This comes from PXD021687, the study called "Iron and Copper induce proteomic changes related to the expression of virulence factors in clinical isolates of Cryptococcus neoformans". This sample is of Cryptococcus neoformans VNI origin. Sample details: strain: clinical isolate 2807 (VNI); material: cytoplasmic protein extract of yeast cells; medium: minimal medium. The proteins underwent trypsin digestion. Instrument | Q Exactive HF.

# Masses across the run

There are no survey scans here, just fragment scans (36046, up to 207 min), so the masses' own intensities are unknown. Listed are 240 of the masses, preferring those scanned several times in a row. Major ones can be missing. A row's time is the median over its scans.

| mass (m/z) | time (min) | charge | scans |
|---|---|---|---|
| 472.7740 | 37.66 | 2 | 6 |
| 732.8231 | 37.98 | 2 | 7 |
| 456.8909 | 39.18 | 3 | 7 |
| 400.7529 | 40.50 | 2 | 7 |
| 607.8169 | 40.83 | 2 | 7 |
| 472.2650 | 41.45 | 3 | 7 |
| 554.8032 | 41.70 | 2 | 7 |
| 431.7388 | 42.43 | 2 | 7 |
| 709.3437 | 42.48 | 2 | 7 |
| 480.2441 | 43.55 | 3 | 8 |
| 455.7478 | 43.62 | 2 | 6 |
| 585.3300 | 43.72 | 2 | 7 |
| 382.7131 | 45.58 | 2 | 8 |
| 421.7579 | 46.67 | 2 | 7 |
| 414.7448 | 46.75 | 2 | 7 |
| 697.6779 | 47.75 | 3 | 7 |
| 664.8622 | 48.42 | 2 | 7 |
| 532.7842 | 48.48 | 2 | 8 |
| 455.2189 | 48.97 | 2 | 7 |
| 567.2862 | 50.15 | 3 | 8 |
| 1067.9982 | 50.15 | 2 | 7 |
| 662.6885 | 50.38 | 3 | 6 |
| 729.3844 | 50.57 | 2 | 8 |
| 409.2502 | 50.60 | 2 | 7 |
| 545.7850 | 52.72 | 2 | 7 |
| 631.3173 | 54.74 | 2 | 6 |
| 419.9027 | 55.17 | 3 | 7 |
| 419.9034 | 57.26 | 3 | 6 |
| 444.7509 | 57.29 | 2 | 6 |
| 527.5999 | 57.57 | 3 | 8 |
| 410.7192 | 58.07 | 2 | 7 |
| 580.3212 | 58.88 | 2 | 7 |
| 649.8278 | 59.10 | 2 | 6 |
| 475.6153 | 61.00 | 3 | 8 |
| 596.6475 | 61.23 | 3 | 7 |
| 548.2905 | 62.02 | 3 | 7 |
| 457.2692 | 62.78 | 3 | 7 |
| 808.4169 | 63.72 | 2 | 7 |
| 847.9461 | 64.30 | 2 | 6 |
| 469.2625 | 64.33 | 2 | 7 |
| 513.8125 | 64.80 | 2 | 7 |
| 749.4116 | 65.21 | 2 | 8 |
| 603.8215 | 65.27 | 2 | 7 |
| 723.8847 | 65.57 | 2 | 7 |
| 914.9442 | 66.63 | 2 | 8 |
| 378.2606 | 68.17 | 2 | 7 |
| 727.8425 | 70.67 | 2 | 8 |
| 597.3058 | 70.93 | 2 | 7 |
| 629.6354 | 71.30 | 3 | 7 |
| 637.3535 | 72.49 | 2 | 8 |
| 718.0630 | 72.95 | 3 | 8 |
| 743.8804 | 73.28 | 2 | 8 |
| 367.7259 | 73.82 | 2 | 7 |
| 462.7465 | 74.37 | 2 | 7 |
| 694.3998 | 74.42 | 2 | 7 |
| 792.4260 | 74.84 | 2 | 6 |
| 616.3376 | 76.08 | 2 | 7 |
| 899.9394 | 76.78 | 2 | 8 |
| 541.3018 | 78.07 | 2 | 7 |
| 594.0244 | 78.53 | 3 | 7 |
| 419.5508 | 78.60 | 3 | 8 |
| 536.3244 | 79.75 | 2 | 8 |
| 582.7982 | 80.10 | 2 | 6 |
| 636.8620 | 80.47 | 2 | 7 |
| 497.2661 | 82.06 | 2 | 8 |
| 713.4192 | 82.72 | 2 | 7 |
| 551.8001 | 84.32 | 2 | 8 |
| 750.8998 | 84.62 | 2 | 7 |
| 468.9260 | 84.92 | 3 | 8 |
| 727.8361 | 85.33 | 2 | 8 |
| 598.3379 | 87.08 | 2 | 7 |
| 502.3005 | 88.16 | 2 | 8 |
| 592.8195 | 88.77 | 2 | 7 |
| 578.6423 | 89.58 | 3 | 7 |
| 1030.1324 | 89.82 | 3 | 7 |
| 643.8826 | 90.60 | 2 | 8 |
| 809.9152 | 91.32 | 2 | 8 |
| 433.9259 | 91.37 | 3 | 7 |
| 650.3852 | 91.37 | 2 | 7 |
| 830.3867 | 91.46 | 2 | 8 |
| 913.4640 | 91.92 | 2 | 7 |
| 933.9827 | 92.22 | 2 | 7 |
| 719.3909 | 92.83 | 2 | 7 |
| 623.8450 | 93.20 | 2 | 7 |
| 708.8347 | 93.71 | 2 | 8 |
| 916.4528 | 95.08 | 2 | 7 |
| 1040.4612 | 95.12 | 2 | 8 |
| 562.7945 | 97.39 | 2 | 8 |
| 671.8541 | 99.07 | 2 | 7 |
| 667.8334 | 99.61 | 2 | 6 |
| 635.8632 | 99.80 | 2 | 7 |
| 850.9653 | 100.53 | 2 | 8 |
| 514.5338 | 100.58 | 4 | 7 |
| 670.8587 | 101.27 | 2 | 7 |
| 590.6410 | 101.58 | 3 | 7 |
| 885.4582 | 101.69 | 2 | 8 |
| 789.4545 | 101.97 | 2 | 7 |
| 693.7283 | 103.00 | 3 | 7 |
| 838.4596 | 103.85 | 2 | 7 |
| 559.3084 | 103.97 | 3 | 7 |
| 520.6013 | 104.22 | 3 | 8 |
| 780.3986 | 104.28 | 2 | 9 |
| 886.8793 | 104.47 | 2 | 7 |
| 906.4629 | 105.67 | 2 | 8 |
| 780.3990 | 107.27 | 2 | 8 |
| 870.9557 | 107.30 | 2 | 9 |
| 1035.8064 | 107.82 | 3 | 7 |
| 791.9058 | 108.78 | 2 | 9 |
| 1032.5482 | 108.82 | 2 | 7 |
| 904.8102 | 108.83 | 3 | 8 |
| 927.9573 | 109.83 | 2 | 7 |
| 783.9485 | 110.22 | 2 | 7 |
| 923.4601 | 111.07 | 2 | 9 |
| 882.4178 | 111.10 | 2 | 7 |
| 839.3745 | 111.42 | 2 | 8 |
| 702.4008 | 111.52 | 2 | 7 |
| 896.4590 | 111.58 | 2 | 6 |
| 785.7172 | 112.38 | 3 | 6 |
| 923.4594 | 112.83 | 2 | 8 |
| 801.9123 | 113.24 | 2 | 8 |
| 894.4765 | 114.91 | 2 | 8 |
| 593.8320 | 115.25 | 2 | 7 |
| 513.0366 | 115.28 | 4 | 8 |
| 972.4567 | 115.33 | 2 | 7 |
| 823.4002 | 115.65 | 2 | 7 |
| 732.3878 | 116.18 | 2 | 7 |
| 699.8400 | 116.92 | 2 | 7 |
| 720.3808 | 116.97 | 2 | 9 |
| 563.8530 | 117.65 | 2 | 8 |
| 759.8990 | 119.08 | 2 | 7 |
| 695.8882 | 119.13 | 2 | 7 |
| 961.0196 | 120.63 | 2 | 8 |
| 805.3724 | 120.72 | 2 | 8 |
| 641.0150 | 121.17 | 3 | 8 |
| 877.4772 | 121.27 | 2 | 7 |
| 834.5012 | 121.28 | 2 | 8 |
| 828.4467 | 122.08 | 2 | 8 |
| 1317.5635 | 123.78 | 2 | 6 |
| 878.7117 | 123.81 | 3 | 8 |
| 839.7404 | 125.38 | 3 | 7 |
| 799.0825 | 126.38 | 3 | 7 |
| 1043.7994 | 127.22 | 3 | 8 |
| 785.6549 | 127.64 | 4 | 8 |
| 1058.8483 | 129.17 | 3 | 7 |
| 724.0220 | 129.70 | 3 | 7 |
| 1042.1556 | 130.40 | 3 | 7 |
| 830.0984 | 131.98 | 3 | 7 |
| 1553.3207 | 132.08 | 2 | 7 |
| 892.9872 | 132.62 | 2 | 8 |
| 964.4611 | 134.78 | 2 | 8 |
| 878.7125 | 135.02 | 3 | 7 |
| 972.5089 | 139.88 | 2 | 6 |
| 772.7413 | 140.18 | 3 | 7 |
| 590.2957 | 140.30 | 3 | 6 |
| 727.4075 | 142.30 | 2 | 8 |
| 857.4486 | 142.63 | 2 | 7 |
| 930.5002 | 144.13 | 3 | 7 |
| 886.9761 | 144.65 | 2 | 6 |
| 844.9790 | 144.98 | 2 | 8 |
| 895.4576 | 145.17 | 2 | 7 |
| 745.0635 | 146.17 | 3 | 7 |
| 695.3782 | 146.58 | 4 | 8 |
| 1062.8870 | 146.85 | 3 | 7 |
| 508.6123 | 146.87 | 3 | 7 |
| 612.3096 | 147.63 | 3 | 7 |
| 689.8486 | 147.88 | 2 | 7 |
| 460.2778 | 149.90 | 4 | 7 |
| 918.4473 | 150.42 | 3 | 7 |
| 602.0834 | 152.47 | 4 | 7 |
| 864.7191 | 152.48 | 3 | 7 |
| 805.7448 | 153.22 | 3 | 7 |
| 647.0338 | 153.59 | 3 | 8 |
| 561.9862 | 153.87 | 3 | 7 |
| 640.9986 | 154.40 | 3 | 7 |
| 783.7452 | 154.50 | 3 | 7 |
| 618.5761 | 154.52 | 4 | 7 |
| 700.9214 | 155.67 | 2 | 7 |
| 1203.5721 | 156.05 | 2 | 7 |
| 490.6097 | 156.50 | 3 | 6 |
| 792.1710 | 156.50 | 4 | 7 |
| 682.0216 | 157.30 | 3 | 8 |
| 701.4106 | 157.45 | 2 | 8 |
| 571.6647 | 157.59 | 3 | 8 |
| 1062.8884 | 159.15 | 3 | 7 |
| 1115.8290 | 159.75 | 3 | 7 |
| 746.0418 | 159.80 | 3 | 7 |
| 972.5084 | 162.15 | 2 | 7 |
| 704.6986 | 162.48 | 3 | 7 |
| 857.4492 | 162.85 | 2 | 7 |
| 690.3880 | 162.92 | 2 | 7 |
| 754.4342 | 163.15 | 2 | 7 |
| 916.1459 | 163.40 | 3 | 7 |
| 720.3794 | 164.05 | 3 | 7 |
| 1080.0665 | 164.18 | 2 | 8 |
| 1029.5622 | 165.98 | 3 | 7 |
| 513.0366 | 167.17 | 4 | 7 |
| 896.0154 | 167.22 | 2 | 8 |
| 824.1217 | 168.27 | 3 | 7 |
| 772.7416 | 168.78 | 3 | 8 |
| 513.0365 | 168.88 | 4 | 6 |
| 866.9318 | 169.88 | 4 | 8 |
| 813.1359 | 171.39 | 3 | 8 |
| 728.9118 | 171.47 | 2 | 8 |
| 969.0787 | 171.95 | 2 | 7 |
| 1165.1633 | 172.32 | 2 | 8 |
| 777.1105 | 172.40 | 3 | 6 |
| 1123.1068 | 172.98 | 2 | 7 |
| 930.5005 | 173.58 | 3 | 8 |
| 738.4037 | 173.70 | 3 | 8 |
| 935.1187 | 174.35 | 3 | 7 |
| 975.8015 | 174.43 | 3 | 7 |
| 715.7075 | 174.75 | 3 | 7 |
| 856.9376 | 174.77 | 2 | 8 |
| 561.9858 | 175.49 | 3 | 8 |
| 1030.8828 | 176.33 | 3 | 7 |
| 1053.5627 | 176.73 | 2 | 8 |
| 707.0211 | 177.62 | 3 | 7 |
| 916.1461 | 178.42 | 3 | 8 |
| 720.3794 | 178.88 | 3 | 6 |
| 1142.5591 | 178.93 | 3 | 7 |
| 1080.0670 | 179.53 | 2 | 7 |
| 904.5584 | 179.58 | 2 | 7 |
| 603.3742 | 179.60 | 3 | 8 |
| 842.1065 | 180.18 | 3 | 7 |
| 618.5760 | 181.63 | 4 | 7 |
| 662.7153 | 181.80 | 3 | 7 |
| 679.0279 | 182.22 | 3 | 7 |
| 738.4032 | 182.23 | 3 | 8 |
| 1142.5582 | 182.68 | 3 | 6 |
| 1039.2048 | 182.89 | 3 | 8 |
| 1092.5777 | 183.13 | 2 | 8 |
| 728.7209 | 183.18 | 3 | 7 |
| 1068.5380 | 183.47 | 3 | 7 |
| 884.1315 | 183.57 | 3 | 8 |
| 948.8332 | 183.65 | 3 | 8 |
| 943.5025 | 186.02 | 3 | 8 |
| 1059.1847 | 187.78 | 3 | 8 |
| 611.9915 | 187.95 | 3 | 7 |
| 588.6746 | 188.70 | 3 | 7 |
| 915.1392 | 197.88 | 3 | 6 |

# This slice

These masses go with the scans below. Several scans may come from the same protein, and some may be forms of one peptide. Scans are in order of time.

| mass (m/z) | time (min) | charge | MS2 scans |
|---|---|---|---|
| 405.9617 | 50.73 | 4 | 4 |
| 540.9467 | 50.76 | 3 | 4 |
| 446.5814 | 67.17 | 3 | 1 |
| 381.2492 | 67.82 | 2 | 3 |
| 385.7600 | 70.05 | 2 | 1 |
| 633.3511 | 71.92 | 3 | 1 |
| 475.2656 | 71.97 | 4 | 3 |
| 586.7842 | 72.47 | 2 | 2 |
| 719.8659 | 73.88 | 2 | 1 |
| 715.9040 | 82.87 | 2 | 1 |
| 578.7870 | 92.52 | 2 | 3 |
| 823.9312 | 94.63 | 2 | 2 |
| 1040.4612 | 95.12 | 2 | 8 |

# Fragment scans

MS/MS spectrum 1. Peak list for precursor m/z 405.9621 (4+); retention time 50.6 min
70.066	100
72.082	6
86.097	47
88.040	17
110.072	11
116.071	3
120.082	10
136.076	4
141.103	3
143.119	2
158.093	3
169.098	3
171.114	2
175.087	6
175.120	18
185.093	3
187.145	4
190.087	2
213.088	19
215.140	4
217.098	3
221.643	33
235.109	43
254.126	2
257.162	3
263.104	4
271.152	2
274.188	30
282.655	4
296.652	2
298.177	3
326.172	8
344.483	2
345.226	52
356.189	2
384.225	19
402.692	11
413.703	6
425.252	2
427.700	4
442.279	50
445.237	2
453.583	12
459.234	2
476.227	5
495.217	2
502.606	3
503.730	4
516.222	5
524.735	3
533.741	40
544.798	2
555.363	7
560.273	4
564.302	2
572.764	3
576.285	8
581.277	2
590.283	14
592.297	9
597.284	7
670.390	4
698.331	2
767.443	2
Likeliest peptide: DFNRPSHPDLPAVR
Probability: 99%
Peaks accounted for:
| m/z | ion |
|---|---|
| 175.120 | y1+ |
| 274.188 | y2+ |
| 345.226 | y3+ |
| 442.279 | y4+ |
| 221.643 | y4++ |
| 555.363 | y5+ |
| 670.390 | y6+ |
| 767.443 | y7+ |
| 384.225 | y7++ |
| 544.798 | y10++ |
| 453.583 | y12+++ |
| 502.606 | y13+++ |
| 263.104 | b2+ |
| 427.700 | b7++ |
| 476.227 | b8++ |
| 533.741 | b9++ |
| 590.283 | b10++ |
| 158.093 | y1-NH3+ |
| 257.162 | y2-NH3+ |
| 425.252 | y4-NH3+ |
| 516.222 | b4-NH3+ |
| 524.735 | b9-H2O++ |
| 581.277 | b10-H2O++ |
| 88.040 | a1+ |
| 235.109 | a2+ |
| 141.103 | PA-CO internal |
| 143.119 | AV-CO internal |
| 169.098 | PA internal |
| 171.114 | AV internal |
| 185.093 | PS internal |
| 213.088 | PD internal |
| 271.152 | NR internal |
| 326.172 | PDL internal |
| 70.066 | imm P |
| 72.082 | imm V |
| 86.097 | imm L/I |
| 110.072 | imm H |
| 120.082 | imm F |

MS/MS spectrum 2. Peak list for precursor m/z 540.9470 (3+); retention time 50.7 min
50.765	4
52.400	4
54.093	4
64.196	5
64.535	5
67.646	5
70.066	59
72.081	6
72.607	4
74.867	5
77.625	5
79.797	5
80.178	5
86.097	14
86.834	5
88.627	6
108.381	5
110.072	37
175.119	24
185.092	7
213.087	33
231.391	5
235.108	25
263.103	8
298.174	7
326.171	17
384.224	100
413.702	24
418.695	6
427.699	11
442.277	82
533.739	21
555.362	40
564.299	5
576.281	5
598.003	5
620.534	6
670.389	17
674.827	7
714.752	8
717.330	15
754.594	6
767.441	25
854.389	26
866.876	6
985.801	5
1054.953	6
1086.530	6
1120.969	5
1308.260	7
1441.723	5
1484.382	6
The same neutral mass as scan 1, in a different charge state and at about the same time. Shared peaks include scan 1's b7++, b9++, y1+, y4+, y5+, y6+, y7+ and y7++.
Likeliest peptide: DFNRPSHPDLPAVR
Probability: 99%
Peaks accounted for:
| m/z | ion |
|---|---|
| 175.119 | y1+ |
| 442.277 | y4+ |
| 555.362 | y5+ |
| 670.389 | y6+ |
| 767.441 | y7+ |
| 384.224 | y7++ |
| 263.103 | b2+ |
| 717.330 | b6+ |
| 854.389 | b7+ |
| 427.699 | b7++ |
| 533.739 | b9++ |
| 418.695 | b7-H2O++ |
| 235.108 | a2+ |
| 185.092 | PS internal |
| 213.087 | PD internal |
| 326.171 | PDL internal |
| 70.066 | imm P |
| 72.081 | imm V |
| 86.097 | imm L/I |
| 110.072 | imm H |

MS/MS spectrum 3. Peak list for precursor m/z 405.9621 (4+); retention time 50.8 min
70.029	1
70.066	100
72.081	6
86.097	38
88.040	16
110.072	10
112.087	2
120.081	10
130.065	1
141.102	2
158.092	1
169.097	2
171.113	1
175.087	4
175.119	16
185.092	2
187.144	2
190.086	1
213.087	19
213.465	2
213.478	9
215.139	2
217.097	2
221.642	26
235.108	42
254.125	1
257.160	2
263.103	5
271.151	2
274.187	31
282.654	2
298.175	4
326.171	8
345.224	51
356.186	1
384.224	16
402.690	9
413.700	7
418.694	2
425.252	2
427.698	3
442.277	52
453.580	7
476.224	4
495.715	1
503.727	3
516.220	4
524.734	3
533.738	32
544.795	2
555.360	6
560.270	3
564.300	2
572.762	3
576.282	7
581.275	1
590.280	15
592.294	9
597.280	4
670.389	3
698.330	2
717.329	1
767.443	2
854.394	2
The same precursor as scan 1 and at about the same time. Recurring here: scan 1's y4+, y4++, y5+, y6+, y7+, y7++, y10++ and y12+++.
Likeliest peptide: DFNRPSHPDLPAVR
Probability: 99%
Peaks accounted for:
| m/z | ion |
|---|---|
| 175.119 | y1+ |
| 274.187 | y2+ |
| 345.224 | y3+ |
| 442.277 | y4+ |
| 221.642 | y4++ |
| 555.360 | y5+ |
| 670.389 | y6+ |
| 767.443 | y7+ |
| 384.224 | y7++ |
| 544.795 | y10++ |
| 453.580 | y12+++ |
| 263.103 | b2+ |
| 717.329 | b6+ |
| 854.394 | b7+ |
| 427.698 | b7++ |
| 476.224 | b8++ |
| 533.738 | b9++ |
| 590.280 | b10++ |
| 158.092 | y1-NH3+ |
| 257.160 | y2-NH3+ |
| 425.252 | y4-NH3+ |
| 516.220 | b4-NH3+ |
| 418.694 | b7-H2O++ |
| 524.734 | b9-H2O++ |
| 581.275 | b10-H2O++ |
| 88.040 | a1+ |
| 235.108 | a2+ |
| 141.102 | PA-CO internal |
| 169.097 | PA internal |
| 171.113 | AV internal |
| 185.092 | PS internal |
| 213.087 | PD internal |
| 271.151 | NR internal |
| 326.171 | PDL internal |
| 70.066 | imm P |
| 72.081 | imm V |
| 86.097 | imm L/I |
| 110.072 | imm H |
| 112.087 | imm R-NH3 |
| 120.081 | imm F |

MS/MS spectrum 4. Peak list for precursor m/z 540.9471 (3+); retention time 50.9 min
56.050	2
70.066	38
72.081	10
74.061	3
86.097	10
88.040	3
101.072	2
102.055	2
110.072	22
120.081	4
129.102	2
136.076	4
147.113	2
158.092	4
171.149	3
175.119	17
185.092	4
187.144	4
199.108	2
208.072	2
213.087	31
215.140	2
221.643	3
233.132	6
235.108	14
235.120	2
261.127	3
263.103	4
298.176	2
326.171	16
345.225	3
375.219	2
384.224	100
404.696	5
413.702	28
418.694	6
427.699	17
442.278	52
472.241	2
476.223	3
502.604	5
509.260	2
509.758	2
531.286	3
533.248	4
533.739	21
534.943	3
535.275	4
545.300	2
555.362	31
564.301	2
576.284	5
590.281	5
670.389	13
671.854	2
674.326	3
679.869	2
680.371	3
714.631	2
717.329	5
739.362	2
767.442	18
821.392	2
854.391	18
The same neutral mass as scan 1, at another charge and at about the same time. Shared peaks include that scan's y3+, y4+, y4++, y5+, y6+, y7+, y7++ and y13+++.
Likeliest peptide: DFNRPSHPDLPAVR
Probability: 99%
Peaks accounted for:
| m/z | ion |
|---|---|
| 175.119 | y1+ |
| 345.225 | y3+ |
| 442.278 | y4+ |
| 221.643 | y4++ |
| 555.362 | y5+ |
| 670.389 | y6+ |
| 767.442 | y7+ |
| 384.224 | y7++ |
| 679.869 | y12++ |
| 502.604 | y13+++ |
| 263.103 | b2+ |
| 533.248 | b4+ |
| 717.329 | b6+ |
| 854.391 | b7+ |
| 427.699 | b7++ |
| 476.223 | b8++ |
| 533.739 | b9++ |
| 590.281 | b10++ |
| 674.326 | b12++ |
| 158.092 | y1-NH3+ |
| 375.219 | y7-H2O++ |
| 418.694 | b7-H2O++ |
| 88.040 | a1+ |
| 235.108 | a2+ |
| 534.943 | precursor-H2O+++ |
| 535.275 | precursor-NH3+++ |
| 185.092 | PS internal |
| 213.087 | PD internal |
| 235.120 | HP internal |
| 326.171 | PDL internal |
| 70.066 | imm P |
| 72.081 | imm V |
| 86.097 | imm L/I |
| 110.072 | imm H |
| 120.081 | imm F |
| 680.371 | y12++ isotope |

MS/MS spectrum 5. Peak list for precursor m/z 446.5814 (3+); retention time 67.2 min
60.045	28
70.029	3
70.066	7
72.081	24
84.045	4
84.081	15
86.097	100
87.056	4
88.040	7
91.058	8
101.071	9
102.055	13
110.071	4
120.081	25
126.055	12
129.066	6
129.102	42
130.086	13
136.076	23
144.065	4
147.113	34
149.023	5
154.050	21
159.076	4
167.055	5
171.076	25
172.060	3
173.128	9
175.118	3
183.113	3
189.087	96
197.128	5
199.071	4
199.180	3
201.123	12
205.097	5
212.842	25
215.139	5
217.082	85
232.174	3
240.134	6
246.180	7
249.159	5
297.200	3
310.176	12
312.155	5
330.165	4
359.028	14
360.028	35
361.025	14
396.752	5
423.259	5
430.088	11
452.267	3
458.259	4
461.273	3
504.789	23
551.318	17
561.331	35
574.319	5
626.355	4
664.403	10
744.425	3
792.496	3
Likeliest peptide: SELSEKLGALYK
Probability: 99%
Peaks accounted for:
| m/z | ion |
|---|---|
| 147.113 | y1+ |
| 310.176 | y2+ |
| 423.259 | y3+ |
| 551.318 | y5+ |
| 664.403 | y6+ |
| 792.496 | y7+ |
| 396.752 | y7++ |
| 461.273 | y8++ |
| 504.789 | y9++ |
| 561.331 | y10++ |
| 217.082 | b2+ |
| 330.165 | b3+ |
| 129.102 | y1-H2O+ |
| 130.086 | y1-NH3+ |
| 452.267 | y8-H2O++ |
| 199.071 | b2-H2O+ |
| 312.155 | b3-H2O+ |
| 60.045 | a1+ |
| 189.087 | a2+ |
| 101.071 | GA-CO internal |
| 129.066 | GA internal |
| 173.128 | LS-CO internal |
| 183.113 | LS-H2O internal |
| 201.123 | LS internal |
| 458.259 | LSEK internal |
| 84.045 | imm E-H2O |
| 84.081 | imm K-NH3 |
| 86.097 | imm L/I |
| 102.055 | imm E |
| 136.076 | imm Y |

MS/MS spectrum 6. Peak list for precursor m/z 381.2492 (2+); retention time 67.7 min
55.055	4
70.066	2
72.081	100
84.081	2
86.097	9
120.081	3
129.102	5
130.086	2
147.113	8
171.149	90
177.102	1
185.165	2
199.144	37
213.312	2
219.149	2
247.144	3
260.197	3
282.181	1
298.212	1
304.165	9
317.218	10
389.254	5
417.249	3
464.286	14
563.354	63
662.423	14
Likeliest peptide: VVVFGLK
Probability: 99%
Peaks accounted for:
| m/z | ion |
|---|---|
| 147.113 | y1+ |
| 260.197 | y2+ |
| 317.218 | y3+ |
| 464.286 | y4+ |
| 563.354 | y5+ |
| 282.181 | y5++ |
| 662.423 | y6+ |
| 199.144 | b2+ |
| 298.212 | b3+ |
| 129.102 | y1-H2O+ |
| 130.086 | y1-NH3+ |
| 171.149 | a2+ |
| 219.149 | VF-CO internal |
| 247.144 | VF internal |
| 304.165 | VFG internal |
| 417.249 | VFGL internal |
| 72.081 | imm V |
| 84.081 | imm K-NH3 |
| 86.097 | imm L/I |
| 120.081 | imm F |

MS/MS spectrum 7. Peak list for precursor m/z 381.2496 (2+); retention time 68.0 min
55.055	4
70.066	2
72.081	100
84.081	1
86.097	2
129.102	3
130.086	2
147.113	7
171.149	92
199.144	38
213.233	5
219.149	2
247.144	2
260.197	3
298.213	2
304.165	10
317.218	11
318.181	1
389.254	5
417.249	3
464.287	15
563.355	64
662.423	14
The same precursor as scan 6 and at about the same time. Recurring here: that scan's b2+, b3+, y1+, y2+, y3+, y4+, y5+ and y6+.
Likeliest peptide: VVVFGLK
Probability: 99%
Peaks accounted for:
| m/z | ion |
|---|---|
| 147.113 | y1+ |
| 260.197 | y2+ |
| 317.218 | y3+ |
| 464.287 | y4+ |
| 563.355 | y5+ |
| 662.423 | y6+ |
| 199.144 | b2+ |
| 298.213 | b3+ |
| 129.102 | y1-H2O+ |
| 130.086 | y1-NH3+ |
| 171.149 | a2+ |
| 219.149 | VF-CO internal |
| 247.144 | VF internal |
| 304.165 | VFG internal |
| 318.181 | FGL internal |
| 417.249 | VFGL internal |
| 72.081 | imm V |
| 84.081 | imm K-NH3 |
| 86.097 | imm L/I |

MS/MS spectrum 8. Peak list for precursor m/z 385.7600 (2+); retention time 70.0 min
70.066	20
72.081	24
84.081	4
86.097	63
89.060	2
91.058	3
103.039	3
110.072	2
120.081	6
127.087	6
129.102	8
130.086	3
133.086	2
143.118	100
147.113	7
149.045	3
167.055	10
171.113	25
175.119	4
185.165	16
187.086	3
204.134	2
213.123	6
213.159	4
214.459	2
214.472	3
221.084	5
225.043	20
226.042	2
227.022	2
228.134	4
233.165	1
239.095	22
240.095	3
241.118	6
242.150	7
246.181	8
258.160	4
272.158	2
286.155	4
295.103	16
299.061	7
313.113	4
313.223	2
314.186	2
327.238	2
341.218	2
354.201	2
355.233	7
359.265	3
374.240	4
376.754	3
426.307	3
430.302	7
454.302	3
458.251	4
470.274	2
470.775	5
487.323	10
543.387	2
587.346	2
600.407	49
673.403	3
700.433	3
Likeliest peptide: GLGLALVK
Probability: 99%
Peaks accounted for:
| m/z | ion |
|---|---|
| 147.113 | y1+ |
| 246.181 | y2+ |
| 359.265 | y3+ |
| 430.302 | y4+ |
| 543.387 | y5+ |
| 600.407 | y6+ |
| 171.113 | b2+ |
| 228.134 | b3+ |
| 341.218 | b4+ |
| 129.102 | y1-H2O+ |
| 130.086 | y1-NH3+ |
| 143.118 | a2+ |
| 313.223 | a4+ |
| 376.754 | precursor-H2O++ |
| 185.165 | LV-CO internal |
| 213.159 | LV internal |
| 242.150 | GLA internal |
| 355.233 | LGLA internal |
| 72.081 | imm V |
| 84.081 | imm K-NH3 |
| 86.097 | imm L/I |

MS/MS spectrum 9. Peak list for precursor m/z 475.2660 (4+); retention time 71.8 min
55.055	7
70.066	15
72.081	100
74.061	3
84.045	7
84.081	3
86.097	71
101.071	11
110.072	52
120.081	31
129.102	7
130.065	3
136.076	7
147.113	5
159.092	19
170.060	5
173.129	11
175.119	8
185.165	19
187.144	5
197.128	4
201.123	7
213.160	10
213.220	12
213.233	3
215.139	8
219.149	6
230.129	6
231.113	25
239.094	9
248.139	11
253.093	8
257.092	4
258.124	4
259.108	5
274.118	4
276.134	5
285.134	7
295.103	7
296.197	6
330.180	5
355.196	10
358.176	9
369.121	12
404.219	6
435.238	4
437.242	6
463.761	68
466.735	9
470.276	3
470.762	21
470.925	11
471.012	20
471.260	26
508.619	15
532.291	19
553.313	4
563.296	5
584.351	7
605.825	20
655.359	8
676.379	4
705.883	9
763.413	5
Likeliest peptide: QFVLTVFHPTRPNVSR
Probability: 99%
Peaks accounted for:
| m/z | ion |
|---|---|
| 175.119 | y1+ |
| 463.761 | y8++ |
| 532.291 | y9++ |
| 355.196 | y9+++ |
| 605.825 | y10++ |
| 404.219 | y10+++ |
| 655.359 | y11++ |
| 437.242 | y11+++ |
| 705.883 | y12++ |
| 470.925 | y12+++ |
| 508.619 | y13+++ |
| 276.134 | b2+ |
| 258.124 | b2-H2O+ |
| 259.108 | b2-NH3+ |
| 358.176 | b3-NH3+ |
| 470.276 | b4-H2O+ |
| 471.260 | b4-NH3+ |
| 101.071 | a1+ |
| 248.139 | a2+ |
| 470.762 | precursor-H2O++++ |
| 471.012 | precursor-NH3++++ |
| 173.129 | TV-CO internal |
| 185.165 | VL-CO internal |
| 187.144 | LT-CO internal |
| 197.128 | LT-H2O internal |
| 201.123 | TV internal |
| 213.160 | VL internal |
| 215.139 | LT internal |
| 285.134 | FH internal |
| 70.066 | imm P |
| 72.081 | imm V |
| 74.061 | imm T |
| 84.045 | imm Q-NH3 |
| 86.097 | imm L/I |
| 110.072 | imm H |
| 120.081 | imm F |

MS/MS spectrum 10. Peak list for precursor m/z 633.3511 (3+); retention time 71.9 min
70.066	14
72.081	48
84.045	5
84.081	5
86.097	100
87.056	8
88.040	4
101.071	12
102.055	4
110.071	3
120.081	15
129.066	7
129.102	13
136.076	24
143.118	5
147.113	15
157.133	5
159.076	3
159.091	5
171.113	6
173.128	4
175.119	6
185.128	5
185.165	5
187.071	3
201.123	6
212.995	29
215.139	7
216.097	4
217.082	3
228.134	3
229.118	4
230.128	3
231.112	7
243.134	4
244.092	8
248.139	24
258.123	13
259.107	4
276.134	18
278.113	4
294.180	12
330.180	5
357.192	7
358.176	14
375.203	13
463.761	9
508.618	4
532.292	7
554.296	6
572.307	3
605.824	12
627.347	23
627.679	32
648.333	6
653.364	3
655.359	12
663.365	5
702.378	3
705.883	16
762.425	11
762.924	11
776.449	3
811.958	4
Same neutral mass as scan 9, at another charge and at about the same time. Recurring here: that scan's b2+, y1+, y8++, y9++, y10++, y11++, y12++ and y13+++.
Likeliest peptide: QFVLTVFHPTRPNVSR
Probability: 99%
Peaks accounted for:
| m/z | ion |
|---|---|
| 175.119 | y1+ |
| 463.761 | y8++ |
| 532.292 | y9++ |
| 605.824 | y10++ |
| 655.359 | y11++ |
| 705.883 | y12++ |
| 762.425 | y13++ |
| 508.618 | y13+++ |
| 811.958 | y14++ |
| 276.134 | b2+ |
| 375.203 | b3+ |
| 258.123 | b2-H2O+ |
| 259.107 | b2-NH3+ |
| 357.192 | b3-H2O+ |
| 358.176 | b3-NH3+ |
| 101.071 | a1+ |
| 248.139 | a2+ |
| 627.347 | precursor-H2O+++ |
| 627.679 | precursor-NH3+++ |
| 173.128 | TV-CO internal |
| 201.123 | TV internal |
| 215.139 | LT internal |
| 70.066 | imm P |
| 72.081 | imm V |
| 84.045 | imm Q-NH3 |
| 86.097 | imm L/I |
| 87.056 | imm N |
| 110.071 | imm H |
| 120.081 | imm F |
| 762.924 | y13++ isotope |

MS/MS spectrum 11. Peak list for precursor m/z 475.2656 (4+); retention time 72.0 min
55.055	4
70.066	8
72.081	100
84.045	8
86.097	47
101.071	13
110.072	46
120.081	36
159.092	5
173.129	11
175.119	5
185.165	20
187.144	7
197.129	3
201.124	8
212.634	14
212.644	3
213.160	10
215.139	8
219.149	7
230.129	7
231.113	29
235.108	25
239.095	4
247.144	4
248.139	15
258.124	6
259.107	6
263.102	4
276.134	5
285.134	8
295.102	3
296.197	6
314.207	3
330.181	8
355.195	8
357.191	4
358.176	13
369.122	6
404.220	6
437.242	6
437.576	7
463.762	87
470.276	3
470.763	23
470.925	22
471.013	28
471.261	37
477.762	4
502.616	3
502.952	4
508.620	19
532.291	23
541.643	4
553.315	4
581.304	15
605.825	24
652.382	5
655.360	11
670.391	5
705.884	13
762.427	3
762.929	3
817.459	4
Same precursor as scan 9 and at about the same time. Recurring here: that scan's y9+++, y10++, y10+++, y11++, y11+++, y12++, y12+++ and y13+++.
Likeliest peptide: QFVLTVFHPTRPNVSR
Probability: 99%
Peaks accounted for:
| m/z | ion |
|---|---|
| 175.119 | y1+ |
| 463.762 | y8++ |
| 532.291 | y9++ |
| 355.195 | y9+++ |
| 605.825 | y10++ |
| 404.220 | y10+++ |
| 655.360 | y11++ |
| 437.242 | y11+++ |
| 705.884 | y12++ |
| 470.925 | y12+++ |
| 762.427 | y13++ |
| 508.620 | y13+++ |
| 541.643 | y14+++ |
| 276.134 | b2+ |
| 258.124 | b2-H2O+ |
| 259.107 | b2-NH3+ |
| 357.191 | b3-H2O+ |
| 358.176 | b3-NH3+ |
| 470.276 | b4-H2O+ |
| 471.261 | b4-NH3+ |
| 670.391 | b6-H2O+ |
| 817.459 | b7-H2O+ |
| 477.762 | b8-H2O++ |
| 101.071 | a1+ |
| 248.139 | a2+ |
| 470.763 | precursor-H2O++++ |
| 471.013 | precursor-NH3++++ |
| 173.129 | TV-CO internal |
| 185.165 | VL-CO internal |
| 187.144 | LT-CO internal |
| 197.129 | LT-H2O internal |
| 201.124 | TV internal |
| 213.160 | VL internal |
| 215.139 | LT internal |
| 219.149 | FV-CO internal |
| 247.144 | FV internal |
| 285.134 | FH internal |
| 296.197 | VLT-H2O internal |
| 314.207 | VLT internal |
| 70.066 | imm P |
| 72.081 | imm V |
| 84.045 | imm Q-NH3 |
| 86.097 | imm L/I |
| 110.072 | imm H |
| 120.081 | imm F |
| 437.576 | y11+++ isotope |
| 762.929 | y13++ isotope |

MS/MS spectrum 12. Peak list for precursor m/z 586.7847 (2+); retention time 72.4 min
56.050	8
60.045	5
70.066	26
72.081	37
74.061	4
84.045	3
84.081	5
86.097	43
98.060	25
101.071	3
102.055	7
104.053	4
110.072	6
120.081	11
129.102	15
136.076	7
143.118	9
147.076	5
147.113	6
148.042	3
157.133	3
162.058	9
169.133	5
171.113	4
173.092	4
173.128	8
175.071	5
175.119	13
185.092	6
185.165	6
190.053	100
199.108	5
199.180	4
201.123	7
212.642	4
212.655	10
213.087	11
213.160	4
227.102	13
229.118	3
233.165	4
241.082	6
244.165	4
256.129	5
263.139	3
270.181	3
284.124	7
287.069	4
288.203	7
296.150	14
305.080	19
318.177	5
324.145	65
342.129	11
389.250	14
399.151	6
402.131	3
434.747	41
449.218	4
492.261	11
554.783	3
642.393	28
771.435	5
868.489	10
Likeliest peptide: (ac)-M(ox)DPEGPVTLR
Probability: 99%
Peaks accounted for:
| m/z | ion |
|---|---|
| 175.119 | y1+ |
| 288.203 | y2+ |
| 389.250 | y3+ |
| 642.393 | y6+ |
| 771.435 | y7+ |
| 868.489 | y8+ |
| 434.747 | y8++ |
| 492.261 | y9++ |
| 190.053 | b1+ |
| 305.080 | b2+ |
| 402.131 | b3+ |
| 241.082 | b2-CH4SO+ |
| 287.069 | b2-H2O+ |
| 162.058 | a1+ |
| 554.783 | precursor-CH4SO++ |
| 173.128 | VT-CO internal |
| 185.092 | DP-CO internal |
| 199.108 | PE-CO internal |
| 201.123 | VT internal |
| 213.087 | DP internal |
| 227.102 | PE internal |
| 284.124 | PEG internal |
| 342.129 | DPE internal |
| 399.151 | DPEG internal |
| 70.066 | imm P |
| 72.081 | imm V |
| 74.061 | imm T |
| 84.045 | imm E-H2O |
| 86.097 | imm L/I |
| 102.055 | imm E |
| 104.053 | imm M |

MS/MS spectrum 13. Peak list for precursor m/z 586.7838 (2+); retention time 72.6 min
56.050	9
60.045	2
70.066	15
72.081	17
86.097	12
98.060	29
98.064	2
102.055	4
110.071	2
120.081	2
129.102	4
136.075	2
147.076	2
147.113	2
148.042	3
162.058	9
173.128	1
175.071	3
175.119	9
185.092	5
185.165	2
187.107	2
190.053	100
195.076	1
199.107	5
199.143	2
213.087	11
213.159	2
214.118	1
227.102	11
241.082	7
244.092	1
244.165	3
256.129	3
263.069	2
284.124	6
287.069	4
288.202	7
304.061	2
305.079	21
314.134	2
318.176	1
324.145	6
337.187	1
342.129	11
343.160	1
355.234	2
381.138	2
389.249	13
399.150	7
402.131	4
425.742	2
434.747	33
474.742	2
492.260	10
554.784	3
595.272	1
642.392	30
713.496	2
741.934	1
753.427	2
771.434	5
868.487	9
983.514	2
The same precursor as scan 12 and at about the same time. Recurring here: that scan's y1+, y2+, y3+, y6+, y7+, y8+, y8++ and y9++.
Likeliest peptide: (ac)-M(ox)DPEGPVTLR
Probability: 99%
Peaks accounted for:
| m/z | ion |
|---|---|
| 175.119 | y1+ |
| 288.202 | y2+ |
| 389.249 | y3+ |
| 642.392 | y6+ |
| 771.434 | y7+ |
| 868.487 | y8+ |
| 434.747 | y8++ |
| 983.514 | y9+ |
| 492.260 | y9++ |
| 190.053 | b1+ |
| 305.079 | b2+ |
| 402.131 | b3+ |
| 753.427 | y7-H2O+ |
| 425.742 | y8-H2O++ |
| 241.082 | b2-CH4SO+ |
| 287.069 | b2-H2O+ |
| 162.058 | a1+ |
| 554.784 | precursor-CH4SO++ |
| 185.092 | DP-CO internal |
| 199.107 | PE-CO internal |
| 213.087 | DP internal |
| 227.102 | PE internal |
| 284.124 | PEG internal |
| 342.129 | DPE internal |
| 399.150 | DPEG internal |
| 70.066 | imm P |
| 72.081 | imm V |
| 86.097 | imm L/I |
| 102.055 | imm E |

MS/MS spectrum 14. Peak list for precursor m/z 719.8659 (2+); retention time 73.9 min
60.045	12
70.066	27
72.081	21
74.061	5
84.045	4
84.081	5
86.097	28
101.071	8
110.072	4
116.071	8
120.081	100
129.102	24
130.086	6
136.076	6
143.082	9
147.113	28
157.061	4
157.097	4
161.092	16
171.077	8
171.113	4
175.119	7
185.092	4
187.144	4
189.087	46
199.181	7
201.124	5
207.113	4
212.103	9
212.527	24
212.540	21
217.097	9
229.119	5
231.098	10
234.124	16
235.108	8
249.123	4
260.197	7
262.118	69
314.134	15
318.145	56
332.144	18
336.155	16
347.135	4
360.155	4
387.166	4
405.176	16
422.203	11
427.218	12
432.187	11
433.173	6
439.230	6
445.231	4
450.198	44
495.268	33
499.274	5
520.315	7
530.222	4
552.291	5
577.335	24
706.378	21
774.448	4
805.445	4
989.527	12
Likeliest peptide: STFNPSVEGPYLK
Probability: 99%
Peaks accounted for:
| m/z | ion |
|---|---|
| 147.113 | y1+ |
| 260.197 | y2+ |
| 520.315 | y4+ |
| 577.335 | y5+ |
| 706.378 | y6+ |
| 805.445 | y7+ |
| 989.527 | y9+ |
| 495.268 | y9++ |
| 552.291 | y10++ |
| 189.087 | b2+ |
| 336.155 | b3+ |
| 450.198 | b4+ |
| 129.102 | y1-H2O+ |
| 130.086 | y1-NH3+ |
| 171.077 | b2-H2O+ |
| 318.145 | b3-H2O+ |
| 432.187 | b4-H2O+ |
| 433.173 | b4-NH3+ |
| 530.222 | b5-NH3+ |
| 60.045 | a1+ |
| 161.092 | a2+ |
| 422.203 | a4+ |
| 157.097 | PS-CO internal |
| 185.092 | PS internal |
| 201.124 | VE-CO internal |
| 212.103 | NP internal |
| 229.119 | VE internal |
| 234.124 | FN-CO internal |
| 249.123 | TF internal |
| 262.118 | FN internal |
| 70.066 | imm P |
| 72.081 | imm V |
| 74.061 | imm T |
| 84.045 | imm E-H2O |
| 84.081 | imm K-NH3 |
| 86.097 | imm L/I |
| 120.081 | imm F |
| 136.076 | imm Y |

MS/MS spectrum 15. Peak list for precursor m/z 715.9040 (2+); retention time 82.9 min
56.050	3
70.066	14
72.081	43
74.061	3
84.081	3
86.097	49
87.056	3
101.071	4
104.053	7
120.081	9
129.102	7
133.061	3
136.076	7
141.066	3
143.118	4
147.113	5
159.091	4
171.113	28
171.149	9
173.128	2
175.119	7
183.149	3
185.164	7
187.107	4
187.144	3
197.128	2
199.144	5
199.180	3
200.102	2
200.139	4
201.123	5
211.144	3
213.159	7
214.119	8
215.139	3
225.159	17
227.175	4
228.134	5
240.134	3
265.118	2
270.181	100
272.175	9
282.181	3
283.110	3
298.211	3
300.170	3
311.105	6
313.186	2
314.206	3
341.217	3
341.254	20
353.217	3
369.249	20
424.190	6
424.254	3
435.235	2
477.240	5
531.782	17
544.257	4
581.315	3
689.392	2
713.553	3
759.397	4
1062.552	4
Likeliest peptide: VAVVPSVQLAYER
Probability: 90%
Peaks accounted for:
| m/z | ion |
|---|---|
| 175.119 | y1+ |
| 1062.552 | y9+ |
| 531.782 | y9++ |
| 581.315 | y10++ |
| 171.113 | b2+ |
| 270.181 | b3+ |
| 369.249 | b4+ |
| 143.118 | a2+ |
| 341.254 | a4+ |
| 171.149 | VV-CO internal |
| 187.107 | SV internal |
| 197.128 | VP internal |
| 199.144 | VV internal |
| 200.139 | VQ-CO internal |
| 228.134 | VQ internal |
| 313.186 | QLA internal |
| 341.217 | VQL internal |
| 70.066 | imm P |
| 72.081 | imm V |
| 86.097 | imm L/I |
| 101.071 | imm Q |
| 136.076 | imm Y |

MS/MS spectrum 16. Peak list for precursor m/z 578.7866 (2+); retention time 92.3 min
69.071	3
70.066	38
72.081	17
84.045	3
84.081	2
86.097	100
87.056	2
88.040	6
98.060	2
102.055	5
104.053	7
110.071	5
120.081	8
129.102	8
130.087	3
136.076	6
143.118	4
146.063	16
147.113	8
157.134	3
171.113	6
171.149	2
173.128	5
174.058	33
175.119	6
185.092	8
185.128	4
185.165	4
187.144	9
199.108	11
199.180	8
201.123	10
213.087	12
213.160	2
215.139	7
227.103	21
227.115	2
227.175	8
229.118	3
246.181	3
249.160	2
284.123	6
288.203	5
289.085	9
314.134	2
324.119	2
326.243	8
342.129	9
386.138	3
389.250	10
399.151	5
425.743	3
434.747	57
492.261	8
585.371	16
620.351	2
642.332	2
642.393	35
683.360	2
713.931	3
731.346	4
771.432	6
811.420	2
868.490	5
Relative to scan 13, this peptide measures about 15.99 Da lighter. The peaks in common include scan 13's y1+, y2+, y3+, y6+, y7+, y8+, y8++ and y9++. Shifted by that mass: scan 13's b1+ to 174.058, b2+ to 289.085, b3+ to 386.138.
Likeliest peptide: (ac)-MDPEGPVTLR
Probability: 99%
Peaks accounted for:
| m/z | ion |
|---|---|
| 175.119 | y1+ |
| 288.203 | y2+ |
| 389.250 | y3+ |
| 585.371 | y5+ |
| 642.393 | y6+ |
| 771.432 | y7+ |
| 868.490 | y8+ |
| 434.747 | y8++ |
| 492.261 | y9++ |
| 174.058 | b1+ |
| 289.085 | b2+ |
| 386.138 | b3+ |
| 425.743 | y8-H2O++ |
| 146.063 | a1+ |
| 173.128 | VT-CO internal |
| 185.092 | DP-CO internal |
| 187.144 | TL-CO internal |
| 199.108 | PE-CO internal |
| 201.123 | VT internal |
| 213.087 | DP internal |
| 215.139 | TL internal |
| 227.103 | PE internal |
| 284.123 | PEG internal |
| 324.119 | DPE-H2O internal |
| 342.129 | DPE internal |
| 399.151 | DPEG internal |
| 70.066 | imm P |
| 72.081 | imm V |
| 84.045 | imm E-H2O |
| 86.097 | imm L/I |
| 88.040 | imm D |
| 102.055 | imm E |
| 104.053 | imm M |

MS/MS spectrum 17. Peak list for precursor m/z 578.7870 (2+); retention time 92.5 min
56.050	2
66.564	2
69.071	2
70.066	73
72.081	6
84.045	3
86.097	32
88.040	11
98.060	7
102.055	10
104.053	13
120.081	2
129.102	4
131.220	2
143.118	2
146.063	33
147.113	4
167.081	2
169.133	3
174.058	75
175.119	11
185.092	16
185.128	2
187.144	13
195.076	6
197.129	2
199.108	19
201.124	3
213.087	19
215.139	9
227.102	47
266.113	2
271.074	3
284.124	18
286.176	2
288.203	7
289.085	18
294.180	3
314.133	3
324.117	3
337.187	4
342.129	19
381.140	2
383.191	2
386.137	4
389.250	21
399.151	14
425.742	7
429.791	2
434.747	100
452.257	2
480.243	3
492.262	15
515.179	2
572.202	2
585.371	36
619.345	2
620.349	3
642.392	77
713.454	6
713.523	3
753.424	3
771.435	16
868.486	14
Same precursor as scan 16 and at about the same time. The peaks in common include that scan's y2+, y3+, y5+, y6+, y7+, y8+, y8++ and y9++.
Likeliest peptide: (ac)-MDPEGPVTLR
Probability: 99%
Peaks accounted for:
| m/z | ion |
|---|---|
| 175.119 | y1+ |
| 288.203 | y2+ |
| 389.250 | y3+ |
| 585.371 | y5+ |
| 642.392 | y6+ |
| 771.435 | y7+ |
| 868.486 | y8+ |
| 434.747 | y8++ |
| 492.262 | y9++ |
| 174.058 | b1+ |
| 289.085 | b2+ |
| 386.137 | b3+ |
| 515.179 | b4+ |
| 572.202 | b5+ |
| 753.424 | y7-H2O+ |
| 425.742 | y8-H2O++ |
| 271.074 | b2-H2O+ |
| 146.063 | a1+ |
| 169.133 | PV-CO internal |
| 185.092 | DP-CO internal |
| 187.144 | TL-CO internal |
| 197.129 | PV internal |
| 199.108 | PE-CO internal |
| 201.124 | VT internal |
| 213.087 | DP internal |
| 215.139 | TL internal |
| 227.102 | PE internal |
| 266.113 | PEG-H2O internal |
| 284.124 | PEG internal |
| 324.117 | DPE-H2O internal |
| 342.129 | DPE internal |
| 383.191 | EGPV internal |
| 399.151 | DPEG internal |
| 480.243 | PEGPV internal |
| 70.066 | imm P |
| 72.081 | imm V |
| 84.045 | imm E-H2O |
| 86.097 | imm L/I |
| 88.040 | imm D |
| 102.055 | imm E |
| 104.053 | imm M |

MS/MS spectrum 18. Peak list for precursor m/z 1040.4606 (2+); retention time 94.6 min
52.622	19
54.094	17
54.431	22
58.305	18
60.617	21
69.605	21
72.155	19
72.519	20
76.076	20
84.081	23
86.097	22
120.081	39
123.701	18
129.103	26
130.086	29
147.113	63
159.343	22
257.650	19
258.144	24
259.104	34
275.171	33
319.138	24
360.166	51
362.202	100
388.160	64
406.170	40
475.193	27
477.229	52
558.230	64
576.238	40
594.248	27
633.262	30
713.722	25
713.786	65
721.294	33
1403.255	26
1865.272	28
Likeliest peptide: FGGGSSTGFGLIYDDEDSQK
Probability: 90%
Peaks accounted for:
| m/z | ion |
|---|---|
| 147.113 | y1+ |
| 275.171 | y2+ |
| 362.202 | y3+ |
| 477.229 | y4+ |
| 721.294 | y6+ |
| 319.138 | b4+ |
| 406.170 | b5+ |
| 594.248 | b7+ |
| 129.103 | y1-H2O+ |
| 130.086 | y1-NH3+ |
| 258.144 | y2-NH3+ |
| 388.160 | b5-H2O+ |
| 475.193 | b6-H2O+ |
| 576.238 | b7-H2O+ |
| 633.262 | b8-H2O+ |
| 259.104 | GGGS internal |
| 84.081 | imm K-NH3 |
| 86.097 | imm L/I |
| 120.081 | imm F |

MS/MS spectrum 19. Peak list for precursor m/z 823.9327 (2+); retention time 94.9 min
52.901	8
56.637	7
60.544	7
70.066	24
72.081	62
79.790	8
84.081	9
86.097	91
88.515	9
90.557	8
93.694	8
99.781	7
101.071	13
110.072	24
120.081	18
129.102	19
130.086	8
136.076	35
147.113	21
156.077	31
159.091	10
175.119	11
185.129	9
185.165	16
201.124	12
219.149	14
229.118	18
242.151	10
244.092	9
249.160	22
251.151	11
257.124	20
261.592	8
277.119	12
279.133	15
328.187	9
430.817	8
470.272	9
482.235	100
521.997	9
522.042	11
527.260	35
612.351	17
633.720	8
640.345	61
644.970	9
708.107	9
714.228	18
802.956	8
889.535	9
Likeliest peptide: EFLHLPSEIVPQTH
Probability: 55%
Peaks accounted for:
| m/z | ion |
|---|---|
| 156.077 | y1+ |
| 257.124 | y2+ |
| 482.235 | y4+ |
| 277.119 | b2+ |
| 527.260 | b4+ |
| 640.345 | b5+ |
| 612.351 | a5+ |
| 251.151 | LH internal |
| 70.066 | imm P |
| 72.081 | imm V |
| 86.097 | imm L/I |
| 101.071 | imm Q |
| 110.072 | imm H |
| 120.081 | imm F |

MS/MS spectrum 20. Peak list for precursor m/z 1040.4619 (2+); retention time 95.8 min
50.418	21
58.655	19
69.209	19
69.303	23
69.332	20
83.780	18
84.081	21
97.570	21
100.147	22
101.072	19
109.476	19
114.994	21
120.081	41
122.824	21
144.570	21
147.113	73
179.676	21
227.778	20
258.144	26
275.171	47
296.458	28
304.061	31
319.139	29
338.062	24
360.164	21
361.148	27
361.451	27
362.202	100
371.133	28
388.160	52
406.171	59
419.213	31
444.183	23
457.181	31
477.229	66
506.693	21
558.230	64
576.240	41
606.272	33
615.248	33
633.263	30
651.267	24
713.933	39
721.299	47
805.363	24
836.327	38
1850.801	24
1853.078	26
Same precursor as scan 18. The peaks in common include that scan's b4+, b5+, y1+, y2+, y3+, y4+ and y6+.
Likeliest peptide: FGGGSSTGFGLIYDDEDSQK
Probability: 99%
Peaks accounted for:
| m/z | ion |
|---|---|
| 147.113 | y1+ |
| 275.171 | y2+ |
| 362.202 | y3+ |
| 477.229 | y4+ |
| 606.272 | y5+ |
| 721.299 | y6+ |
| 836.327 | y7+ |
| 319.139 | b4+ |
| 406.171 | b5+ |
| 651.267 | b8+ |
| 258.144 | y2-NH3+ |
| 388.160 | b5-H2O+ |
| 576.240 | b7-H2O+ |
| 633.263 | b8-H2O+ |
| 84.081 | imm K-NH3 |
| 101.072 | imm Q |
| 120.081 | imm F |

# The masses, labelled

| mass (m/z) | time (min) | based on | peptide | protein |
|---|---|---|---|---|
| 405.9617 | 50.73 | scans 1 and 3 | DFNRPSHPDLPAVR | Small subunit ribosomal protein S10e (J9VPF2) |
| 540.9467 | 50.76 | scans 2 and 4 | DFNRPSHPDLPAVR | Small subunit ribosomal protein S10e (J9VPF2) |
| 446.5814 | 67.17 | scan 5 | SELSEKLGALYK | Small subunit ribosomal protein S24e (J9VKN9) |
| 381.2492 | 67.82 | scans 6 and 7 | VVVFGLK | Small subunit ribosomal protein S24e (J9VKN9) |
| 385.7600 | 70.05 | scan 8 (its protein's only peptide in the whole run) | GLGLALVK | Cytoplasmic protein (J9VVK9) (rests on one peptide) |
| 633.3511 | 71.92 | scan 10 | QFVLTVFHPTRPNVSR | Small subunit ribosomal protein S24e (J9VKN9) |
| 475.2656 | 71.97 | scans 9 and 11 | QFVLTVFHPTRPNVSR | Small subunit ribosomal protein S24e (J9VKN9) |
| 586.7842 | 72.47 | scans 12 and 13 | (ac)-M(ox)DPEGPVTLR | Small subunit ribosomal protein S24e (J9VKN9) |
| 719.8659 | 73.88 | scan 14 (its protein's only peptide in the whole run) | STFNPSVEGPYLK | RanBD1 domain-containing protein (J9VE82) (rests on one peptide) |
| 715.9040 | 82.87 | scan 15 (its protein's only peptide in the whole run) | VAVVPSVQLAYER | Alpha-1,3-mannosyltransferase CMT1 (J9VUY5) (rests on one peptide) |
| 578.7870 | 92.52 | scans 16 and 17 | (ac)-MDPEGPVTLR | Small subunit ribosomal protein S24e (J9VKN9) |
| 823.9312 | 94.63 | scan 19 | EFLHLPSEIVPQTH (uncertain) | Small subunit ribosomal protein S10e (J9VPF2), if the peptide is right |
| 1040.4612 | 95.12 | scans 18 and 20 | FGGGSSTGFGLIYDDEDSQK | Small subunit ribosomal protein S24e (J9VKN9) |

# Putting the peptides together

- Scans 5, 6, 7, 9, 10, 11, 12, 13, 16, 17, 18 and 20: 5 peptides of Small subunit ribosomal protein S24e (CNAG_01332, J9VKN9). These scans cover residues 1-10, 24-51, 57-63 and 66-85 of its 135 residues.